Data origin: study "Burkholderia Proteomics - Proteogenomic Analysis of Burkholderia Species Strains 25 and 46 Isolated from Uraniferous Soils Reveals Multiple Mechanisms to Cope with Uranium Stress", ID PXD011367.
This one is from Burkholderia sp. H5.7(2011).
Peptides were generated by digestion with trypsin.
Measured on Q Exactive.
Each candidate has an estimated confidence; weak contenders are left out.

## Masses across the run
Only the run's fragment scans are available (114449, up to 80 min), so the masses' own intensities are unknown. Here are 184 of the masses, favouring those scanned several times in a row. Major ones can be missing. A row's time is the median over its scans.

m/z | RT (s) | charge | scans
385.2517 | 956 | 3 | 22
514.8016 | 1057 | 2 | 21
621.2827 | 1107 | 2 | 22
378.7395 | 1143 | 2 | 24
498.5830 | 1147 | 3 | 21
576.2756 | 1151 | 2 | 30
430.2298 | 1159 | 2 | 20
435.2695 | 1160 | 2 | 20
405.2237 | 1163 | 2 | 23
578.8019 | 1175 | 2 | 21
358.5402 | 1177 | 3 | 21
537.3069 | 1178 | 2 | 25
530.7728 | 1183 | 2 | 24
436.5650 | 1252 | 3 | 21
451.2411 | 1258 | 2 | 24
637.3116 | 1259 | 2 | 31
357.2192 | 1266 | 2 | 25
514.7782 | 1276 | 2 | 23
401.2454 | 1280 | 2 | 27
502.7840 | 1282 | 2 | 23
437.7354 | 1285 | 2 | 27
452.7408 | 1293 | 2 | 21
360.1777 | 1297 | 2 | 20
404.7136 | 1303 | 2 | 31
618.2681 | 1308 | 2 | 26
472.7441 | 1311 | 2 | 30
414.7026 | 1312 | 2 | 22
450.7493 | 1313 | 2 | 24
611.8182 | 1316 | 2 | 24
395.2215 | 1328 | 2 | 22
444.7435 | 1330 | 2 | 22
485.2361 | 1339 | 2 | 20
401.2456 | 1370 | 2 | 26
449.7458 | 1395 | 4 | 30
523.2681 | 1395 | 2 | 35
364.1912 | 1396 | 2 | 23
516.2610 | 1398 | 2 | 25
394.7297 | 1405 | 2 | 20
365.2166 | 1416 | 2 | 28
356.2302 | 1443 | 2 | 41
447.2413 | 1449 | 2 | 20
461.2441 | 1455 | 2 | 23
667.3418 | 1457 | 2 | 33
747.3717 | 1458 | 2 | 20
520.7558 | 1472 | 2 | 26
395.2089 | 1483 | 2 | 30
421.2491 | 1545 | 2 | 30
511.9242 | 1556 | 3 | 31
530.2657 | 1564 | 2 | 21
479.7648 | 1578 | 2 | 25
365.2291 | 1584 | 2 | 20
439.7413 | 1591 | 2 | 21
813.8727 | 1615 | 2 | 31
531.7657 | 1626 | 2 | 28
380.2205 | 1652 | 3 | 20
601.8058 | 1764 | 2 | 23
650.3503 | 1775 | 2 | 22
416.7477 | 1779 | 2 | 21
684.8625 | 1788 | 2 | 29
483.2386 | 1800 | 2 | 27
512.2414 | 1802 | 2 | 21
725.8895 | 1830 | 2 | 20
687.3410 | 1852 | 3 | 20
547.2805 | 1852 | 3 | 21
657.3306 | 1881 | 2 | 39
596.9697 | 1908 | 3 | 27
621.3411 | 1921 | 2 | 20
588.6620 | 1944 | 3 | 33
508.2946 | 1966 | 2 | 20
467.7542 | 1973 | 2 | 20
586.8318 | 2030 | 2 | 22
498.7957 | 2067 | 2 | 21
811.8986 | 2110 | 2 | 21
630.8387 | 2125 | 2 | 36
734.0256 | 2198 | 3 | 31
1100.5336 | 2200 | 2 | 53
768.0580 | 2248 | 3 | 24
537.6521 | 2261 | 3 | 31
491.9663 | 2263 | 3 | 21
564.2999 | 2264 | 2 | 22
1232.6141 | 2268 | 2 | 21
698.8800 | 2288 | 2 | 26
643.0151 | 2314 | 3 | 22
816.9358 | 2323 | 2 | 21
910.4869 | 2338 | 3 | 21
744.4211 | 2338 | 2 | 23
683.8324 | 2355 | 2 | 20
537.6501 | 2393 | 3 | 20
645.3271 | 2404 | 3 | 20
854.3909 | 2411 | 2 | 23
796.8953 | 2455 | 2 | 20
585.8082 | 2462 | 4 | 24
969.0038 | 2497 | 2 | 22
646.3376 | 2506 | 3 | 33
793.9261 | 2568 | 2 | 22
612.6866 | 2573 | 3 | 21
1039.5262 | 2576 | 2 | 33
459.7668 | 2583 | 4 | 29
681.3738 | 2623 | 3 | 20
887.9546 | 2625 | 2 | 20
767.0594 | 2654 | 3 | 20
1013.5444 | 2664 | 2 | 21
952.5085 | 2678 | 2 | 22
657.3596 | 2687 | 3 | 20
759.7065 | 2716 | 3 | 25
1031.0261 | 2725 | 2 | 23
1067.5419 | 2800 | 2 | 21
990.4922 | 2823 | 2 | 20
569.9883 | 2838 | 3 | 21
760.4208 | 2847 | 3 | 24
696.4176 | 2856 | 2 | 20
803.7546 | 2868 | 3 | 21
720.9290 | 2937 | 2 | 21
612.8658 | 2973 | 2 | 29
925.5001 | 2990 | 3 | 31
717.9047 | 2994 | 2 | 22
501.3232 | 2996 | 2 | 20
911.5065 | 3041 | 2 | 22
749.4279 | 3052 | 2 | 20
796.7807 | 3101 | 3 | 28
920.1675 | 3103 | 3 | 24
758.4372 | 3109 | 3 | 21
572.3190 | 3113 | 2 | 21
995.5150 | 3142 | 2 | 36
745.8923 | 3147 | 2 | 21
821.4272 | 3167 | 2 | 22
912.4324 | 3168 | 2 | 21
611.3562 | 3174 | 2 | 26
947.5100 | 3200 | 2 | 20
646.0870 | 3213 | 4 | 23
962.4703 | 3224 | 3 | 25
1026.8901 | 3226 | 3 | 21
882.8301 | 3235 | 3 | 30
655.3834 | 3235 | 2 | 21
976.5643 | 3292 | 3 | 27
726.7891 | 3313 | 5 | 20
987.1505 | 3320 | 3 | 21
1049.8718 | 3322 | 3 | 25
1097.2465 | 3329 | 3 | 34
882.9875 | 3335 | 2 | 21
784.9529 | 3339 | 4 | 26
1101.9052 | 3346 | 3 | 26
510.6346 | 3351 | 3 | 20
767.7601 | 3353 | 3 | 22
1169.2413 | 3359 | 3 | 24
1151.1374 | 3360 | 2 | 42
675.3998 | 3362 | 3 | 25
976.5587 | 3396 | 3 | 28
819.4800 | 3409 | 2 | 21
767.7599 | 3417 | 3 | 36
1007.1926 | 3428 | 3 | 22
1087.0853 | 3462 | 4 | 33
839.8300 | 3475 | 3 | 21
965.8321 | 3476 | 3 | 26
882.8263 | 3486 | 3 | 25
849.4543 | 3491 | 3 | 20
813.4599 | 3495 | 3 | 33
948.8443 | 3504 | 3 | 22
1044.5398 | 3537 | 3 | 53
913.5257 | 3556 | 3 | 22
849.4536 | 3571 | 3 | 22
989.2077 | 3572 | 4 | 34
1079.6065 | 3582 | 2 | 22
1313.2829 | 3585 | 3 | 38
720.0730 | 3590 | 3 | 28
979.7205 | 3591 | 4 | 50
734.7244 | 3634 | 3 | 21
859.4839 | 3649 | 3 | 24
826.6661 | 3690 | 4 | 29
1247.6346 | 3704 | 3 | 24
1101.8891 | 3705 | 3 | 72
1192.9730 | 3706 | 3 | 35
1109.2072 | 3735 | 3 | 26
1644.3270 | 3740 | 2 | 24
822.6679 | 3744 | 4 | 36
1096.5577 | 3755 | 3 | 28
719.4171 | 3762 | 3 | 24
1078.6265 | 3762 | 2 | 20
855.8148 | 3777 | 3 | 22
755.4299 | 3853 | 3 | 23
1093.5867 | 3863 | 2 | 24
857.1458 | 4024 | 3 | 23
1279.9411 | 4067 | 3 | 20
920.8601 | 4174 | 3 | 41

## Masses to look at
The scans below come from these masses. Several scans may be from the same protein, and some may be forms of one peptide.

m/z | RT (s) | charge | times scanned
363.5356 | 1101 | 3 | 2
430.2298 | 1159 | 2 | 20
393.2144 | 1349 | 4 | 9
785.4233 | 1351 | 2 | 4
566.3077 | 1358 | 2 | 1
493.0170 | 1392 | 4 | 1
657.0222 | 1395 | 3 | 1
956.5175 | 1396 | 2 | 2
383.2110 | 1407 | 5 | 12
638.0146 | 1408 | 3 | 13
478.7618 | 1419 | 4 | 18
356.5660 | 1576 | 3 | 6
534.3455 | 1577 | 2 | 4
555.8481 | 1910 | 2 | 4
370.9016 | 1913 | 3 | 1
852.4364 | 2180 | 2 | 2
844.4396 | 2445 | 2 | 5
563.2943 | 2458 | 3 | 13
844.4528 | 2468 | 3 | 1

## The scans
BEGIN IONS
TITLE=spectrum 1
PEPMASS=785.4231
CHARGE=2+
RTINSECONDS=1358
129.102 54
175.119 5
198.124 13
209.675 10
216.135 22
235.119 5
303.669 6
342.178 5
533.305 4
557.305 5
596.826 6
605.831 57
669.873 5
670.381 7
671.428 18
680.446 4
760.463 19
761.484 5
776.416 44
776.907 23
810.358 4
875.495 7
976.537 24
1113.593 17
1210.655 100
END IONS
Matches:
1. GSSKPHTDKVGSITR (prob. 0.99)
From: Large ribosomal subunit protein uL11 (rplK, A0A0J5VZW2, Burkholderia cepacia)
Peak annotations: 175.119: y1, 198.124: int(SK-H2O), 216.135: int(SK), 235.119: int(PH), 342.178: b4-H2O, 533.305: y5, 557.305: y10(2+), 596.826: y11-H2O(2+), 605.831: y11(2+), 669.873: y12(2+), 670.381: y12(2+)+i, 760.463: y7, 776.416: precursor-H2O(2+), 776.907: precursor-NH3(2+), 875.495: y8, 976.537: y9, 1113.593: y10, 1210.655: y11

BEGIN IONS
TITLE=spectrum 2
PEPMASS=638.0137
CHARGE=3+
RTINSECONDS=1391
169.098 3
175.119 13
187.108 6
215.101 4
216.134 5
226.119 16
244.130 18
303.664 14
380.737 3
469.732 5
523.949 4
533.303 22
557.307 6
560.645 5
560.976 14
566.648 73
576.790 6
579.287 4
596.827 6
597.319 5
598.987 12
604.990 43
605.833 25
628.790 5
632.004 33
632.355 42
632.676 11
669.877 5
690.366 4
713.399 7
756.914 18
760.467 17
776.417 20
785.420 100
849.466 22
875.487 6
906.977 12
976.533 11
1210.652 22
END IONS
Against scan 1, this peptide measures about 342.19 Da heavier. The peaks in common include scan 1's y5, y7, y8, y9, y10(2+), y11, y11(2+) and y12(2+).
Matches:
1. VDKGSSKPHTDKVGSITR (prob. 0.99)
From: Large ribosomal subunit protein uL11 (rplK, A0A0J5VZW2, Burkholderia cepacia)
Peak annotations: 175.119: y1, 187.108: a2, 215.101: b2, 216.134: int(SK), 244.130: b5(2+), 380.737: y7(2+), 523.949: y15(3+), 533.303: y5, 557.307: y10(2+), 566.648: y16(3+), 576.790: b11(2+), 579.287: int(PHTDK), 596.827: y11-H2O(2+), 597.319: y11-NH3(2+), 604.990: y17(3+), 605.833: y11(2+), 632.004: precursor-H2O(3+), 669.877: y12(2+), 690.366: b13(2+), 713.399: y13(2+), 756.914: y14(2+), 760.467: y7, 776.417: y15-H2O(2+), 785.420: y15(2+), 849.466: y16(2+), 875.487: y8, 906.977: y17(2+), 976.533: y9, 1210.652: y11

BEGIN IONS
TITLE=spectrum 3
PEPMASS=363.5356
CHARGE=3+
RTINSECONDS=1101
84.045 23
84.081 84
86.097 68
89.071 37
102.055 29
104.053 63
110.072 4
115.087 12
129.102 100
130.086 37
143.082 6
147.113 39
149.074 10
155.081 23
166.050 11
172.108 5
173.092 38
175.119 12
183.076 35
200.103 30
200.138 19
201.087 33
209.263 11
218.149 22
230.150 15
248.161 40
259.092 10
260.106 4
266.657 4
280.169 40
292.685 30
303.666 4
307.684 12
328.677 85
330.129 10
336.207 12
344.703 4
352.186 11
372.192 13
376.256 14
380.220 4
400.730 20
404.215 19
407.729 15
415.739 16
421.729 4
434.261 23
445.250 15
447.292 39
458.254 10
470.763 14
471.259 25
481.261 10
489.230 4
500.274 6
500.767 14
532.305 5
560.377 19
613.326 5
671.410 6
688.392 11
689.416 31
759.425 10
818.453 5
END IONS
Matches:
1. AQAEEIAKTK (prob. 0.99)
From: Large ribosomal subunit protein uL11 (rplK, A0A0J5VZW2, Burkholderia cepacia)
Peak annotations: 84.045: imm(E-H2O), 84.081: imm(K-NH3), 86.097: imm(L/I), 102.055: imm(E), 129.102: y1-H2O, 130.086: y1-NH3, 147.113: y1, 172.108: a2, 183.076: b2-NH3, 200.103: b2, 230.150: y2-H2O, 248.161: y2, 330.129: int(AEE), 336.207: y6-H2O(2+), 376.256: y3, 400.730: y7-H2O(2+), 445.250: y8(2+), 447.292: y4, 500.274: y9-H2O(2+), 500.767: y9-NH3(2+), 560.377: y5, 671.410: y6-H2O, 689.416: y6, 818.453: y7

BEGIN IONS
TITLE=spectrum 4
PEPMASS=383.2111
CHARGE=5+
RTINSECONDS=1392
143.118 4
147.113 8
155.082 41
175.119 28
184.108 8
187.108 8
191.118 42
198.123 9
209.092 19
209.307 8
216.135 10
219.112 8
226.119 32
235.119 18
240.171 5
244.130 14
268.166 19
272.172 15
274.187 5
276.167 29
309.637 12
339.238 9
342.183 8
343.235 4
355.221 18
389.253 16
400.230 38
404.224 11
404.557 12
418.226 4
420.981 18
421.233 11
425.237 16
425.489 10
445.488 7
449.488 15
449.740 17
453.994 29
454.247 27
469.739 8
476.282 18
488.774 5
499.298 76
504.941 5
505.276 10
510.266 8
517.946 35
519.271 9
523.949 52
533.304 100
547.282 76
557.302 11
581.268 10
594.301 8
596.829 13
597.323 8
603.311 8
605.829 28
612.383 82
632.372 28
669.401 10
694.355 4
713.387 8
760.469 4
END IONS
The same neutral mass as scan 2, in a different charge state and at about the same time. The peaks in common include that scan's b5(2+), y1, y5, y7, y10(2+), y11(2+), y13(2+) and y15(3+).
Matches:
1. VDKGSSKPHTDKVGSITR (prob. 0.99)
From: Large ribosomal subunit protein uL11 (rplK, A0A0J5VZW2, Burkholderia cepacia)
Peak annotations: 175.119: y1, 187.108: a2, 244.130: b5(2+), 276.167: y2, 389.253: y3, 404.224: y11(3+), 404.557: y11(3+)+i, 476.282: y4, 488.774: y9(2+), 504.941: y14(3+), 510.266: b10-H2O(2+), 519.271: b10(2+), 523.949: y15(3+), 533.304: y5, 557.302: y10(2+), 596.829: y11-H2O(2+), 597.323: y11-NH3(2+), 605.829: y11(2+), 632.372: y6, 713.387: y13(2+), 760.469: y7

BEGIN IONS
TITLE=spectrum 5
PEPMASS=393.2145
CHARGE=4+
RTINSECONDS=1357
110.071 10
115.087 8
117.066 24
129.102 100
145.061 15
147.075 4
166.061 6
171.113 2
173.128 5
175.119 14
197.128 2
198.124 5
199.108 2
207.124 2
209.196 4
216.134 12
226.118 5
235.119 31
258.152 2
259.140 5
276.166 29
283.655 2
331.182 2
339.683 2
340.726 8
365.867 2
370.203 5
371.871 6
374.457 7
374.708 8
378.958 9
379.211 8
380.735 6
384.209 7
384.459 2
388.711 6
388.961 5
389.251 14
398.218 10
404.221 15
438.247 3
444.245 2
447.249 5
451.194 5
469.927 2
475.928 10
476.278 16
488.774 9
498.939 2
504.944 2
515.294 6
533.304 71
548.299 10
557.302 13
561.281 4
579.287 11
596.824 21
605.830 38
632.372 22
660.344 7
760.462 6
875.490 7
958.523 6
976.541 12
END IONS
Same neutral mass as scan 1, at another charge and at about the same time. Shared peaks include that scan's y1, y5, y7, y8, y9, y10(2+) and y11(2+).
Matches:
1. GSSKPHTDKVGSITR (prob. 0.99)
From: Large ribosomal subunit protein uL11 (rplK, A0A0J5VZW2, Burkholderia cepacia)
Peak annotations: 110.071: imm(H), 117.066: a2, 145.061: b2, 175.119: y1, 198.124: int(SK-H2O), 207.124: int(PH-CO), 216.134: int(SK), 235.119: int(PH), 258.152: y2-H2O, 259.140: y2-NH3, 276.166: y2, 371.871: y10(3+), 378.958: y14(4+), 379.211: y14(4+)+i, 380.735: y7(2+), 388.711: precursor-H2O(4+), 388.961: precursor-NH3(4+), 389.251: y3, 404.221: y11(3+), 438.247: y8(2+), 444.245: int(TDKV), 451.194: int(PHTD), 475.928: y13(3+), 476.278: y4, 488.774: y9(2+), 504.944: y14(3+), 515.294: y5-H2O, 533.304: y5, 548.299: y10-H2O(2+), 557.302: y10(2+), 579.287: int(PHTDK), 596.824: y11-H2O(2+), 605.830: y11(2+), 632.372: y6, 760.462: y7, 875.490: y8, 958.523: y9-H2O, 976.541: y9

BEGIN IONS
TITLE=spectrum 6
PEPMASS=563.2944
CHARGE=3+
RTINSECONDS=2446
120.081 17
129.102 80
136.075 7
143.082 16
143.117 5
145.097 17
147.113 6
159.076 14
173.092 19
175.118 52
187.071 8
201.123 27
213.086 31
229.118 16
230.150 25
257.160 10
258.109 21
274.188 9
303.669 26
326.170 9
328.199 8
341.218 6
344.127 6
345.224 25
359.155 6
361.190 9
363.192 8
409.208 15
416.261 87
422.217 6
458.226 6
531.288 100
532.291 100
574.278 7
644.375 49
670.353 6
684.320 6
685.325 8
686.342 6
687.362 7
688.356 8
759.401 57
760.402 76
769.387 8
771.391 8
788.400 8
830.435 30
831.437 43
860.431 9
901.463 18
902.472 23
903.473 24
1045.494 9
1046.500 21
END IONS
Matches:
1. TKMPDLTAADLDAAVR (prob. 0.99)
From: Large ribosomal subunit protein uL11 (rplK, A0A0J5VZW2, Burkholderia cepacia)
Peak annotations: 143.082: int(AA), 145.097: int(TA-CO), 159.076: int(AD-CO), 173.092: int(TA), 175.118: y1, 187.071: int(AD), 201.123: int(DL-CO), 213.086: int(PD), 229.118: int(DL), 230.150: b2, 257.160: y2-NH3, 258.109: int(AAD), 274.188: y2, 326.170: int(PDL), 328.199: y3-NH3, 344.127: int(MPD), 345.224: y3, 359.155: int(TAAD), 361.190: b3, 416.261: y4, 531.288: y5, 644.375: y6, 759.401: y7, 769.387: b7-H2O, 830.435: y8, 901.463: y9

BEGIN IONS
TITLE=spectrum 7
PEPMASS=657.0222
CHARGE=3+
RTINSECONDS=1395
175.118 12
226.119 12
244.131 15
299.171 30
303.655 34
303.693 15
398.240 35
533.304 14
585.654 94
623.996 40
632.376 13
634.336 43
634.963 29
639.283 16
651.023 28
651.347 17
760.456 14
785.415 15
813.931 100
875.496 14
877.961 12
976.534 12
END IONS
Against scan 2, this peptide measures about 57.03 Da heavier. The peaks in common include scan 2's b5(2+), y1, y5, y7, y8 and y9. Moved by the same mass, divided by the ion's charge: scan 2's y11(2+) to 634.336, y14(2+) to 785.415, y15(2+) to 813.931, y16(3+) to 585.654, y17(3+) to 623.996.
Matches:
1. VDKGSSKPH[Carbamidomethyl]TDKVGSITR (prob. 0.70)
From: Large ribosomal subunit protein uL11 (rplK, A0A0J5VZW2, Burkholderia cepacia), if the peptide is right
Peak annotations: 175.118: y1, 244.131: b5(2+), 533.304: y5, 585.654: y16(3+), 623.996: y17(3+), 632.376: y6, 634.336: y11(2+), 651.023: precursor-H2O(3+), 651.347: precursor-NH3(3+), 760.456: y7, 785.415: y14(2+), 813.931: y15(2+), 875.496: y8, 976.534: y9

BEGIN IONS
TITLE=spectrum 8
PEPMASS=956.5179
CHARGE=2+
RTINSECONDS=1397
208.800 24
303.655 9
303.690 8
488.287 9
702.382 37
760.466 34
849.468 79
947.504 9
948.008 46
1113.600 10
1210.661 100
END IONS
The same neutral mass as scan 2, in a different charge state and at about the same time. Recurring here: scan 2's y7, y11 and y16(2+).
Matches:
1. VDKGSSKPHTDKVGSITR (prob. 0.60)
From: Large ribosomal subunit protein uL11 (rplK, A0A0J5VZW2, Burkholderia cepacia), if the peptide is right
Peak annotations: 702.382: b7, 760.466: y7, 849.468: y16(2+), 947.504: precursor-H2O(2+), 948.008: precursor-NH3(2+), 1113.600: y10, 1210.661: y11

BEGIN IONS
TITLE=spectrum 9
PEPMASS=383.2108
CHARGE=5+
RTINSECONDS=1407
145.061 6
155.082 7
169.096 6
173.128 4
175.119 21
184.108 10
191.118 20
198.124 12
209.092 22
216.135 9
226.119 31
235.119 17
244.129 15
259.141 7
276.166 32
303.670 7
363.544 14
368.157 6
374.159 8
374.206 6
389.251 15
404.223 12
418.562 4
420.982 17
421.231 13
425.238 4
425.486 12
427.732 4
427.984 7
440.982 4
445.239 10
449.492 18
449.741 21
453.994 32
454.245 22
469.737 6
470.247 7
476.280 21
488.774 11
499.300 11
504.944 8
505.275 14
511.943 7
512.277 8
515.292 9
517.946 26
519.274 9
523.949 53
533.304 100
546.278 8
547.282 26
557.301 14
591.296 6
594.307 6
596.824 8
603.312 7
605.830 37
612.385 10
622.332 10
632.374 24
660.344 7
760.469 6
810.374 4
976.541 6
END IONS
The same precursor as scan 4 and at about the same time. The peaks in common include that scan's y6, y7, y9(2+), y10(2+), y11(2+), y11(3+), y14(3+) and y15(3+).
Matches:
1. VDKGSSKPHTDKVGSITR (prob. 0.99)
From: Large ribosomal subunit protein uL11 (rplK, A0A0J5VZW2, Burkholderia cepacia)
Peak annotations: 145.061: int(GS), 175.119: y1, 198.124: int(SK-H2O), 216.135: int(SK), 235.119: int(PH), 244.129: b5(2+), 259.141: y2-NH3, 276.166: y2, 389.251: y3, 404.223: y11(3+), 476.280: y4, 488.774: y9(2+), 504.944: y14(3+), 515.292: y5-H2O, 519.274: b10(2+), 523.949: y15(3+), 533.304: y5, 557.301: y10(2+), 596.824: y11-H2O(2+), 605.830: y11(2+), 632.374: y6, 760.469: y7, 976.541: y9

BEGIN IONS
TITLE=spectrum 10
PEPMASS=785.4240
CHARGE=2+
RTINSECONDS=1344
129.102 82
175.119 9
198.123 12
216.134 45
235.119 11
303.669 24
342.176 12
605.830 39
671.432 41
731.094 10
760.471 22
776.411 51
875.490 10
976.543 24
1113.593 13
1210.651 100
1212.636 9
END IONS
Same precursor as scan 1 and at about the same time. Recurring here: scan 1's y1, y7, y8, y9, y10, y11 and y11(2+).
Matches:
1. GSSKPHTDKVGSITR (prob. 0.90)
From: Large ribosomal subunit protein uL11 (rplK, A0A0J5VZW2, Burkholderia cepacia)
Peak annotations: 175.119: y1, 198.123: int(SK-H2O), 216.134: int(SK), 235.119: int(PH), 342.176: b4-H2O, 605.830: y11(2+), 760.471: y7, 776.411: precursor-H2O(2+), 875.490: y8, 976.543: y9, 1113.593: y10, 1210.651: y11

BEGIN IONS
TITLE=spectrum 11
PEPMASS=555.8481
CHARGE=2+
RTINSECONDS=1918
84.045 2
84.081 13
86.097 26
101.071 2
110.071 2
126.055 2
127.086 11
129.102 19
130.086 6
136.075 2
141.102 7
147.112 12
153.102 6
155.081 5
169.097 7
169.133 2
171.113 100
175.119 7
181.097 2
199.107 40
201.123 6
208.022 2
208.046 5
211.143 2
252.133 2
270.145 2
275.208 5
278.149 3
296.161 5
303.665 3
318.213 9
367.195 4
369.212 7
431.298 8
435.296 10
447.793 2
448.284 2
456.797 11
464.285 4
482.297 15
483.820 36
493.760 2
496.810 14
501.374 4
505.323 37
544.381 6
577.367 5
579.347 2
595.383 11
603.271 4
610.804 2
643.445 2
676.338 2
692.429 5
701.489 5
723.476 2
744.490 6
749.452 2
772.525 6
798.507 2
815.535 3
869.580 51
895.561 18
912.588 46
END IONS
Matches:
1. TPPATVLIK[Carbamyl]K (prob. 0.85)
From: Large ribosomal subunit protein uL11 (rplK, A0A0J5VZW2, Burkholderia cepacia)
Peak annotations: 84.081: imm(K-NH3), 86.097: imm(L/I), 129.102: y1-H2O, 130.086: y1-NH3, 141.102: int(PA-CO), 147.112: y1, 169.097: int(PA), 171.113: a2, 181.097: b2-H2O, 199.107: b2, 201.123: int(TV), 252.133: int(PAT-H2O), 270.145: int(PAT), 278.149: b3-H2O, 296.161: b3, 318.213: y2, 367.195: b4, 369.212: int(PATV), 431.298: y3, 447.793: y8-H2O(2+), 448.284: y8-NH3(2+), 456.797: y8(2+), 482.297: int(PATVL), 496.810: y9-NH3(2+), 505.323: y9(2+), 544.381: y4, 579.347: int(PPATVL), 595.383: int(PATVLI), 643.445: y5, 744.490: y6, 798.507: y7-NH3, 815.535: y7, 895.561: y8-NH3, 912.588: y8

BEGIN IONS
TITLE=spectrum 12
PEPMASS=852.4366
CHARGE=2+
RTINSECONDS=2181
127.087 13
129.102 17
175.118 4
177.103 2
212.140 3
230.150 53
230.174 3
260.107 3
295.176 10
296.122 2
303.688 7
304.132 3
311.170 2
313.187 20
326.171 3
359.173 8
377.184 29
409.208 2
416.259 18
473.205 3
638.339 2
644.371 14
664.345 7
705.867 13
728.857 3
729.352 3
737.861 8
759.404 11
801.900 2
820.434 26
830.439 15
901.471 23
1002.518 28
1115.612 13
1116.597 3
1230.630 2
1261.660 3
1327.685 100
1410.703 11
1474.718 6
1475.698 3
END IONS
Relative to scan 6, the neutral mass is about 16.00 Da heavier. Recurring here: scan 6's b2, y1, y4, y6, y7, y8 and y9. Shifted by that mass: that scan's b3 to 377.184.
Matches:
1. TKM[Oxidation]PDLTAADLDAAVR (prob. 0.99)
From: Large ribosomal subunit protein uL11 (rplK, A0A0J5VZW2, Burkholderia cepacia)
Peak annotations: 175.118: y1, 212.140: b2-H2O, 230.150: b2, 313.187: b3-CH4SO, 326.171: int(PDL), 359.173: b3-H2O, 377.184: b3, 416.259: y4, 473.205: int(M[Oxidation]PDL), 644.371: y6, 664.345: y13(2+), 705.867: y14-CH4SO(2+), 728.857: y14-H2O(2+), 729.352: y14-NH3(2+), 737.861: y14(2+), 759.404: y7, 820.434: precursor-CH4SO(2+), 830.439: y8, 901.471: y9, 1002.518: y10, 1115.612: y11, 1230.630: y12, 1327.685: y13, 1474.718: y14

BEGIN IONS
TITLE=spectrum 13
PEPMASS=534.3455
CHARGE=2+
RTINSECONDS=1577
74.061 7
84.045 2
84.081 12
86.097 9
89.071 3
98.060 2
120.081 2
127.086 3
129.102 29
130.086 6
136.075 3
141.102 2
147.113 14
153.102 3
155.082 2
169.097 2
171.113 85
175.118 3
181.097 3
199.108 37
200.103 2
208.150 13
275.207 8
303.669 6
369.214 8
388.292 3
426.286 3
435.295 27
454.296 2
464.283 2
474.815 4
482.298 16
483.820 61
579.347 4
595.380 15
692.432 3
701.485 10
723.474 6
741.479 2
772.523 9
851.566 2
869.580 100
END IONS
Relative to scan 11, this peptide measures about 43.01 Da lighter. Shared peaks include scan 11's b2 and y1. Moved by the same mass: scan 11's y2 to 275.207, y3 to 388.292, y6 to 701.485, y7 to 772.523, y8 to 869.580.
Matches:
1. TPPATVLIKK (prob. 0.99)
From: Large ribosomal subunit protein uL11 (rplK, A0A0J5VZW2, Burkholderia cepacia)
Peak annotations: 74.061: a1, 84.081: imm(K-NH3), 86.097: imm(L/I), 129.102: y1-H2O, 130.086: y1-NH3, 141.102: int(PA-CO), 147.113: y1, 169.097: int(PA), 171.113: a2, 181.097: b2-H2O, 199.108: b2, 275.207: y2, 369.214: int(PATV), 388.292: y3, 426.286: y8-H2O(2+), 435.295: y8(2+), 474.815: y9-H2O(2+), 482.298: int(PATVL), 483.820: y9(2+), 579.347: int(PPATVL), 595.380: int(PATVLI), 701.485: y6, 772.523: y7, 851.566: y8-H2O, 869.580: y8

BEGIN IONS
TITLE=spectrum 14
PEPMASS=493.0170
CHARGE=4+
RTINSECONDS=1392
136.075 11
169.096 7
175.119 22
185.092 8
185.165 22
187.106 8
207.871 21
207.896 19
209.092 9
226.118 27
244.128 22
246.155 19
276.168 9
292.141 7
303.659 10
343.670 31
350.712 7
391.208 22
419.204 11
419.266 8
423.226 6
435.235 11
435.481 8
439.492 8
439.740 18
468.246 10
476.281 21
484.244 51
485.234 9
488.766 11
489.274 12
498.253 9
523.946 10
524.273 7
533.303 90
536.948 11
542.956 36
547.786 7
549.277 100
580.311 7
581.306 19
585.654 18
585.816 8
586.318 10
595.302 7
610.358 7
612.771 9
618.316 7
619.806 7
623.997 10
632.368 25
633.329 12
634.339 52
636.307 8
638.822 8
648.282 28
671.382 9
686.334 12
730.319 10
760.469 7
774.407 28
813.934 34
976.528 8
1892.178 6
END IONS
Compared with scan 2, this peptide measures about 57.02 Da heavier. Shared peaks include scan 2's b5(2+), y1, y5, y7 and y9. Moved by the same mass, divided by the ion's charge: that scan's y10(2+) to 585.816, y11(2+) to 634.339, y15(2+) to 813.934, y15(3+) to 542.956, y16(3+) to 585.654.
Matches:
1. VDKGSSKPH[Carbamidomethyl]TDKVGSITR (prob. 0.90)
From: Large ribosomal subunit protein uL11 (rplK, A0A0J5VZW2, Burkholderia cepacia)
Peak annotations: 175.119: y1, 187.106: a2, 244.128: b5(2+), 276.168: y2, 391.208: b8-H2O(2+), 423.226: y11(3+), 439.492: y16(4+), 468.246: y17(4+), 476.281: y4, 488.766: y9(2+), 523.946: y14(3+), 533.303: y5, 542.956: y15(3+), 547.786: b10(2+), 585.654: y16(3+), 585.816: y10(2+), 586.318: y10(2+)+i, 623.997: y17(3+), 632.368: y6, 634.339: y11(2+), 636.307: int(PH[Carbamidomethyl]TDK), 760.469: y7, 813.934: y15(2+), 976.528: y9

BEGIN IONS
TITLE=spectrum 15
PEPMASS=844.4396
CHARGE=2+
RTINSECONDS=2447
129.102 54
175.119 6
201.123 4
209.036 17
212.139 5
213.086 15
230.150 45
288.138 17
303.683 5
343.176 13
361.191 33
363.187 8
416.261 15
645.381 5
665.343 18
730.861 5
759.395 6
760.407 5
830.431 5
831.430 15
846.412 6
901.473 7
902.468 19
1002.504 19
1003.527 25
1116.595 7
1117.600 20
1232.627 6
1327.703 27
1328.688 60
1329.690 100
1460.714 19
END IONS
The same neutral mass as scan 6, in a different charge state and at about the same time. Shared peaks include scan 6's b2, b3, y1, y4, y7, y8 and y9.
Matches:
1. TKMPDLTAADLDAAVR (prob. 0.99)
From: Large ribosomal subunit protein uL11 (rplK, A0A0J5VZW2, Burkholderia cepacia)
Peak annotations: 175.119: y1, 212.139: b2-H2O, 230.150: b2, 343.176: b3-H2O, 361.191: b3, 416.261: y4, 759.395: y7, 830.431: y8, 901.473: y9, 1002.504: y10, 1327.703: y13

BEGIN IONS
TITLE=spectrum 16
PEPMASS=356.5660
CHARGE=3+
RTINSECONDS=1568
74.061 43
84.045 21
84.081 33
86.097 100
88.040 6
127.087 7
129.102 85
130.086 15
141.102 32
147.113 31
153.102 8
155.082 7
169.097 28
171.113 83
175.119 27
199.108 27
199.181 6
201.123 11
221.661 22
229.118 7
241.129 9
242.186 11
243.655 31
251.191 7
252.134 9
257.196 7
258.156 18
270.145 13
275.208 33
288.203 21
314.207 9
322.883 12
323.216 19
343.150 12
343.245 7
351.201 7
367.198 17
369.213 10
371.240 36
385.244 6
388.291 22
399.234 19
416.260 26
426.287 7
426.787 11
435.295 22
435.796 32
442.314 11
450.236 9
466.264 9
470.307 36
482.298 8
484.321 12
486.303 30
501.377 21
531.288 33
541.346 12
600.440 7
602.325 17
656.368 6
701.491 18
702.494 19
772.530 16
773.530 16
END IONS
The same neutral mass as scan 13, at another charge and at about the same time. The peaks in common include scan 13's b2, y1, y2, y3, y6, y7 and y8(2+).
Matches:
1. TPPATVLIKK (prob. 0.99)
From: Large ribosomal subunit protein uL11 (rplK, A0A0J5VZW2, Burkholderia cepacia)
Peak annotations: 74.061: y1(2+), 84.081: imm(K-NH3), 86.097: imm(L/I), 129.102: y1-H2O, 130.086: y1-NH3, 147.113: y1, 171.113: a2, 199.108: b2, 251.191: y4(2+), 252.134: int(PAT-H2O), 257.196: y2-H2O, 270.145: int(PAT), 275.208: y2, 314.207: int(TVL), 322.883: y9(3+), 367.198: b4, 369.213: int(PATV), 385.244: int(ATVL), 388.291: y3, 426.287: y8-H2O(2+), 435.295: y8(2+), 450.236: b5-H2O, 466.264: int(PPATV), 482.298: int(PATVL), 501.377: y4, 600.440: y5, 701.491: y6, 772.530: y7

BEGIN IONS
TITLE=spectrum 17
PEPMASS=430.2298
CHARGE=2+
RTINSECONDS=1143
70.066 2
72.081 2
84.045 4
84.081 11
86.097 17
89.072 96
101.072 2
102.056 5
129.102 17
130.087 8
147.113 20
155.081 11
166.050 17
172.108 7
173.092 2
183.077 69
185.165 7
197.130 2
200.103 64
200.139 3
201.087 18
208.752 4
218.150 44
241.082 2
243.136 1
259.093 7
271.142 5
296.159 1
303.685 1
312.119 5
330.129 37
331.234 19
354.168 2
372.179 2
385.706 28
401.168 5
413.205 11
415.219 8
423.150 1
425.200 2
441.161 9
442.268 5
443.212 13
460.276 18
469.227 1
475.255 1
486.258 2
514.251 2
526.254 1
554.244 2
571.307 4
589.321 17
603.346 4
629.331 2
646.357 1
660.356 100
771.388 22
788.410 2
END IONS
Relative to scan 3, this peptide measures about 229.14 Da lighter. Shared peaks include that scan's b2 and y1. Moved by the same mass: that scan's y4 to 218.150 (y2 here), y5 to 331.234 (y3 here), y6 to 460.276 (y4 here), y7 to 589.321 (y5 here).
Matches:
1. AQAEEIAK (prob. 0.99)
From: Large ribosomal subunit protein uL11 (rplK, A0A0J5VZW2, Burkholderia cepacia)
Peak annotations: 84.045: imm(E-H2O), 84.081: imm(K-NH3), 86.097: imm(L/I), 101.072: imm(Q), 102.056: imm(E), 129.102: y1-H2O, 130.087: y1-NH3, 147.113: y1, 172.108: a2, 173.092: int(AE-CO), 183.077: b2-NH3, 200.103: b2, 200.139: y2-H2O, 201.087: int(AE), 218.150: y2, 241.082: int(EE-H2O), 243.136: int(EI), 259.093: int(EE), 271.142: b3, 312.119: int(AEE-H2O), 330.129: int(AEE), 331.234: y3, 354.168: int(EEI-H2O), 372.179: int(EEI), 385.706: y7-H2O(2+), 442.268: y4-H2O, 443.212: int(AEEI), 460.276: y4, 571.307: y5-H2O, 589.321: y5, 660.356: y6, 771.388: y7-NH3, 788.410: y7

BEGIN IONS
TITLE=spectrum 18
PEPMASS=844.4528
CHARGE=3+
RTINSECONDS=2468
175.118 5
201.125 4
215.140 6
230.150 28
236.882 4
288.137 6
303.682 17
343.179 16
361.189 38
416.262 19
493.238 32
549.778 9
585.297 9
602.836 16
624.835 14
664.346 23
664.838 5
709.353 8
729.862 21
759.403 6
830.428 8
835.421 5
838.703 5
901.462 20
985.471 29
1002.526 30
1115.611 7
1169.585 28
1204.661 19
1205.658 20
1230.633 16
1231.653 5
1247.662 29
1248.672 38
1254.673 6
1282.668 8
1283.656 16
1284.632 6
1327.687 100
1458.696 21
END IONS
Matches:
1. AQAEEIAKTKMPDLTAADLDAAVR isolated at M+3 (prob. 0.85)
From: Large ribosomal subunit protein uL11 (rplK, A0A0J5VZW2, Burkholderia cepacia)
Peak annotations: 175.118: y1, 343.179: int(TKM-H2O), 361.189: int(TKM), 416.262: y4, 664.346: y13(2+), 729.862: y14(2+), 759.403: y7, 830.428: y8, 835.421: y16-H2O(2+), 901.462: y9, 1002.526: y10, 1115.611: y11, 1230.633: y12, 1327.687: y13

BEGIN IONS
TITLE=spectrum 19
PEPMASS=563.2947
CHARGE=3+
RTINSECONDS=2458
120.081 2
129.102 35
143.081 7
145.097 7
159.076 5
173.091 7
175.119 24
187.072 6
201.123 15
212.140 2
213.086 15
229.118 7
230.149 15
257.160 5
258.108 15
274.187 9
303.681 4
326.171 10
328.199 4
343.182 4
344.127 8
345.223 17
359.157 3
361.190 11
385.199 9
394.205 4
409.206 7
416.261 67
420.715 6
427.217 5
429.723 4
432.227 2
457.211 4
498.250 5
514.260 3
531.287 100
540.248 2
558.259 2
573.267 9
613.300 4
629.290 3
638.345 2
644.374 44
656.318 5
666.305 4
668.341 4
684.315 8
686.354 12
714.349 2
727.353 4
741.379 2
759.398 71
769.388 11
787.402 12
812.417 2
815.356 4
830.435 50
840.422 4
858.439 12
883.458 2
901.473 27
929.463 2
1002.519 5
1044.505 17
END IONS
The same precursor as scan 6 and at about the same time. The peaks in common include scan 6's y2, y3, y4, y5, y6, y7, y8 and y9.
Matches:
1. TKMPDLTAADLDAAVR (prob. 0.98)
From: Large ribosomal subunit protein uL11 (rplK, A0A0J5VZW2, Burkholderia cepacia)
Peak annotations: 143.081: int(AA), 145.097: int(TA-CO), 159.076: int(AD-CO), 173.091: int(TA), 175.119: y1, 187.072: int(AD), 201.123: int(DL-CO), 212.140: b2-H2O, 213.086: int(PD), 229.118: int(DL), 230.149: b2, 257.160: y2-NH3, 258.108: int(AAD), 274.187: y2, 326.171: int(PDL), 328.199: y3-NH3, 343.182: b3-H2O, 344.127: int(MPD), 345.223: y3, 359.157: int(TAAD), 361.190: b3, 385.199: b7-H2O(2+), 394.205: b7(2+), 416.261: y4, 420.715: b8-H2O(2+), 427.217: int(PDLT), 429.723: b8(2+), 457.211: int(MPDL), 514.260: y5-NH3, 531.287: y5, 573.267: b5, 644.374: y6, 668.341: b6-H2O, 686.354: b6, 759.398: y7, 769.388: b7-H2O, 787.402: b7, 812.417: y8-H2O, 830.435: y8, 840.422: b8-H2O, 858.439: b8, 883.458: y9-H2O, 901.473: y9, 1002.519: y10, 1044.505: b10

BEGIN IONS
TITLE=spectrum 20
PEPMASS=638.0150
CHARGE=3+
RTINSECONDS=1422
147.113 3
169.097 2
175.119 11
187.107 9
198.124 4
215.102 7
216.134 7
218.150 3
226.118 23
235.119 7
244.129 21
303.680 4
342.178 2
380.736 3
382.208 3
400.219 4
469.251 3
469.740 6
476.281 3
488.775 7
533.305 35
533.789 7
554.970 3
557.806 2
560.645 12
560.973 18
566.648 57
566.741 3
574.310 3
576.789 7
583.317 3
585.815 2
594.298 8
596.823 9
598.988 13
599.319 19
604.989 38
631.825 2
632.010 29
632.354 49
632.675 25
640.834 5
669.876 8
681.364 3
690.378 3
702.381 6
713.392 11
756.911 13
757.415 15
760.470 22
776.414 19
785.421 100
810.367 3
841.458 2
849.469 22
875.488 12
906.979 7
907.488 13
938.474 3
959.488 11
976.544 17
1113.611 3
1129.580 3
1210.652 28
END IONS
Same precursor as scan 2. Recurring here: scan 2's y12(2+), y13(2+), y14(2+), y15(2+), y16(2+), y16(3+), y17(2+) and y17(3+).
Matches:
1. VDKGSSKPHTDKVGSITR (prob. 0.99)
From: Large ribosomal subunit protein uL11 (rplK, A0A0J5VZW2, Burkholderia cepacia)
Peak annotations: 175.119: y1, 187.107: a2, 198.124: int(SK-H2O), 215.102: b2, 216.134: int(SK), 235.119: int(PH), 244.129: b5(2+), 380.736: y7(2+), 382.208: b4-H2O, 400.219: b4, 476.281: y4, 488.775: y9(2+), 533.305: y5, 566.648: y16(3+), 576.789: b11(2+), 596.823: y11-H2O(2+), 604.989: y17(3+), 631.825: b12-H2O(2+), 632.010: precursor-H2O(3+), 640.834: b12(2+), 669.876: y12(2+), 681.364: b13-H2O(2+), 702.381: b7, 713.392: y13(2+), 756.911: y14(2+), 757.415: y14(2+)+i, 760.470: y7, 776.414: y15-H2O(2+), 785.421: y15(2+), 849.469: y16(2+), 875.488: y8, 906.979: y17(2+), 907.488: y17(2+)+i, 976.544: y9, 1113.611: y10, 1210.652: y11

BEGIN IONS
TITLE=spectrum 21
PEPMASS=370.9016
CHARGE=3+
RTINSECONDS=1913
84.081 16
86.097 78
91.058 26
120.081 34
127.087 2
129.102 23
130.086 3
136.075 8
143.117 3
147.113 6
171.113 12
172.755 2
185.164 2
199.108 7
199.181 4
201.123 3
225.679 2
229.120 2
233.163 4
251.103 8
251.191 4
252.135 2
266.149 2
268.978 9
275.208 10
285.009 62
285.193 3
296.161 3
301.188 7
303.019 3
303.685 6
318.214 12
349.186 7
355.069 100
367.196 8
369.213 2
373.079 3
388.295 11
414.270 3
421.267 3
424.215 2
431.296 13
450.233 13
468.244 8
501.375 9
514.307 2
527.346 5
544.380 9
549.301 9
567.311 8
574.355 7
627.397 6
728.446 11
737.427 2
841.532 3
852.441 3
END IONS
The same neutral mass as scan 11, in a different charge state and at about the same time. Shared peaks include that scan's b2, b3, b4, y1, y2, y3 and y4.
Matches:
1. TPPATVLIK[Carbamyl]K (prob. 0.90)
From: Large ribosomal subunit protein uL11 (rplK, A0A0J5VZW2, Burkholderia cepacia)
Peak annotations: 84.081: imm(K-NH3), 86.097: imm(L/I), 129.102: y1-H2O, 130.086: y1-NH3, 147.113: y1, 171.113: a2, 199.108: b2, 266.149: int(PPA), 296.161: b3, 301.188: y2-NH3, 318.214: y2, 349.186: b4-H2O, 367.196: b4, 369.213: int(PATV), 414.270: y3-NH3, 431.296: y3, 450.233: b5-H2O, 468.244: b5, 544.380: y4, 549.301: b6-H2O, 567.311: b6

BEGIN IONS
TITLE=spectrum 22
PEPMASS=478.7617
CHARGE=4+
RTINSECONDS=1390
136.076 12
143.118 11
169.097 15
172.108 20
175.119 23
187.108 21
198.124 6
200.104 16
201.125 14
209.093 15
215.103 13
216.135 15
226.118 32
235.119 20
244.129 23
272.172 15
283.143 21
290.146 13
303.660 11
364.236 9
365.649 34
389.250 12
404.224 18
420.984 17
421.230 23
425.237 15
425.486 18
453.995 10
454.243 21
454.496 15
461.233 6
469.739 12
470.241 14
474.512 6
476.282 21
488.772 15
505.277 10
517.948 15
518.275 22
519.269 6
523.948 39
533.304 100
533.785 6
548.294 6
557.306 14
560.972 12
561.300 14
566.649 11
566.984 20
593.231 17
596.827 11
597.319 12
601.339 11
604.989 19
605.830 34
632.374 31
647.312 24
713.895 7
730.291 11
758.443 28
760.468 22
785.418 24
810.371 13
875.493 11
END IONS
Same neutral mass as scan 9, in a different charge state and at about the same time. The peaks in common include scan 9's y5, y6, y7, y9(2+), y10(2+), y11(2+), y11(3+) and y15(3+).
Matches:
1. VDKGSSKPHTDKVGSITR (prob. 0.99)
From: Large ribosomal subunit protein uL11 (rplK, A0A0J5VZW2, Burkholderia cepacia)
Peak annotations: 175.119: y1, 187.108: a2, 198.124: int(SK-H2O), 201.125: int(SI), 215.103: b2, 216.135: int(SK), 235.119: int(PH), 244.129: b5(2+), 389.250: y3, 404.224: y11(3+), 425.237: y16(4+), 425.486: y16(4+)+i, 453.995: y17(4+), 454.243: y17(4+)+i, 454.496: y17(4+)+2i, 476.282: y4, 488.772: y9(2+), 519.269: b10(2+), 523.948: y15(3+), 533.304: y5, 548.294: y10-H2O(2+), 557.306: y10(2+), 566.649: y16(3+), 566.984: y16(3+)+i, 596.827: y11-H2O(2+), 597.319: y11-NH3(2+), 604.989: y17(3+), 605.830: y11(2+), 632.374: y6, 760.468: y7, 785.418: y15(2+), 875.493: y8

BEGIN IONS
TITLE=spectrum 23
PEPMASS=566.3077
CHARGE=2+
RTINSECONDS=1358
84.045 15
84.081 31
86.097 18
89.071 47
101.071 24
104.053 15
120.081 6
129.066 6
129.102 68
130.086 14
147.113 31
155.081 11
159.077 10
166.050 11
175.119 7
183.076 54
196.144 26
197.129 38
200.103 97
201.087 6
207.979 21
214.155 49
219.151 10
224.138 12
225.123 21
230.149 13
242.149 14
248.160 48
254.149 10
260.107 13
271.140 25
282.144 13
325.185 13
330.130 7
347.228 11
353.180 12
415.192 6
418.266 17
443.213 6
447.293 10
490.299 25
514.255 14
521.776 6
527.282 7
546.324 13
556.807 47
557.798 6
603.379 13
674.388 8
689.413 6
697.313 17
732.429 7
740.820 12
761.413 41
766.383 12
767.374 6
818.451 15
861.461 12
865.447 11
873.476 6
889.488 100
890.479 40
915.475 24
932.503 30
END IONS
Compared with scan 3, the neutral mass is about 43.02 Da heavier. The peaks in common include that scan's b2, y1 and y2. Moved by the same mass: that scan's y4 to 490.299, y5 to 603.379, y6 to 732.429, y7 to 861.461.
Matches:
1. AQAEEIAK[Carbamyl]TK (prob. 0.90)
From: Large ribosomal subunit protein uL11 (rplK, A0A0J5VZW2, Burkholderia cepacia)
Peak annotations: 84.045: imm(E-H2O), 84.081: imm(K-NH3), 86.097: imm(L/I), 101.071: imm(Q), 129.102: y1-H2O, 130.086: y1-NH3, 147.113: y1, 183.076: b2-NH3, 200.103: b2, 230.149: y2-H2O, 248.160: y2, 271.140: b3, 330.130: int(AEE), 443.213: int(AEEI), 490.299: y4, 521.776: y9-H2O(2+), 603.379: y5, 732.429: y6, 861.461: y7, 915.475: y8-NH3, 932.503: y8

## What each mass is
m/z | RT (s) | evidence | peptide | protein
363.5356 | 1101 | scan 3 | AQAEEIAKTK | rplK
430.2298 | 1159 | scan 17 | AQAEEIAK | rplK
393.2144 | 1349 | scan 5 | GSSKPHTDKVGSITR | rplK
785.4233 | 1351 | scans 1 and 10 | GSSKPHTDKVGSITR | rplK
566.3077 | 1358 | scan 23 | AQAEEIAK[Carbamyl]TK | rplK
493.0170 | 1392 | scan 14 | VDKGSSKPH[Carbamidomethyl]TDKVGSITR | rplK
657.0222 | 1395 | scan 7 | VDKGSSKPH[Carbamidomethyl]TDKVGSITR (uncertain) | rplK, if the peptide is right
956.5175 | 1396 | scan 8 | VDKGSSKPHTDKVGSITR (uncertain) | rplK, if the peptide is right
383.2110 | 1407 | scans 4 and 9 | VDKGSSKPHTDKVGSITR | rplK
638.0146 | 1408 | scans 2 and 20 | VDKGSSKPHTDKVGSITR | rplK
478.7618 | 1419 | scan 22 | VDKGSSKPHTDKVGSITR | rplK
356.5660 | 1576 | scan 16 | TPPATVLIKK | rplK
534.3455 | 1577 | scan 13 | TPPATVLIKK | rplK
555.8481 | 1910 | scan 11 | TPPATVLIK[Carbamyl]K | rplK
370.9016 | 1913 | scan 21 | TPPATVLIK[Carbamyl]K | rplK
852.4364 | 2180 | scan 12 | TKM[Oxidation]PDLTAADLDAAVR | rplK
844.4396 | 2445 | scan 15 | TKMPDLTAADLDAAVR | rplK
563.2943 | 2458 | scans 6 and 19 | TKMPDLTAADLDAAVR | rplK
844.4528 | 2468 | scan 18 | AQAEEIAKTKMPDLTAADLDAAVR isolated at M+3 | rplK

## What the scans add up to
- Scans 1, 2, 3, 4, 5, 6, 9, 10, 11, 12, 13, 14, 15, 16, 17, 18, 19, 20, 21, 22 and 23: 7 peptides of Large ribosomal subunit protein uL11 (rplK, A0A0J5VZW2, Burkholderia cepacia). These scans cover residues 73-82 and 86-127 of its 143 residues. Scans 7 and 8 may belong here too.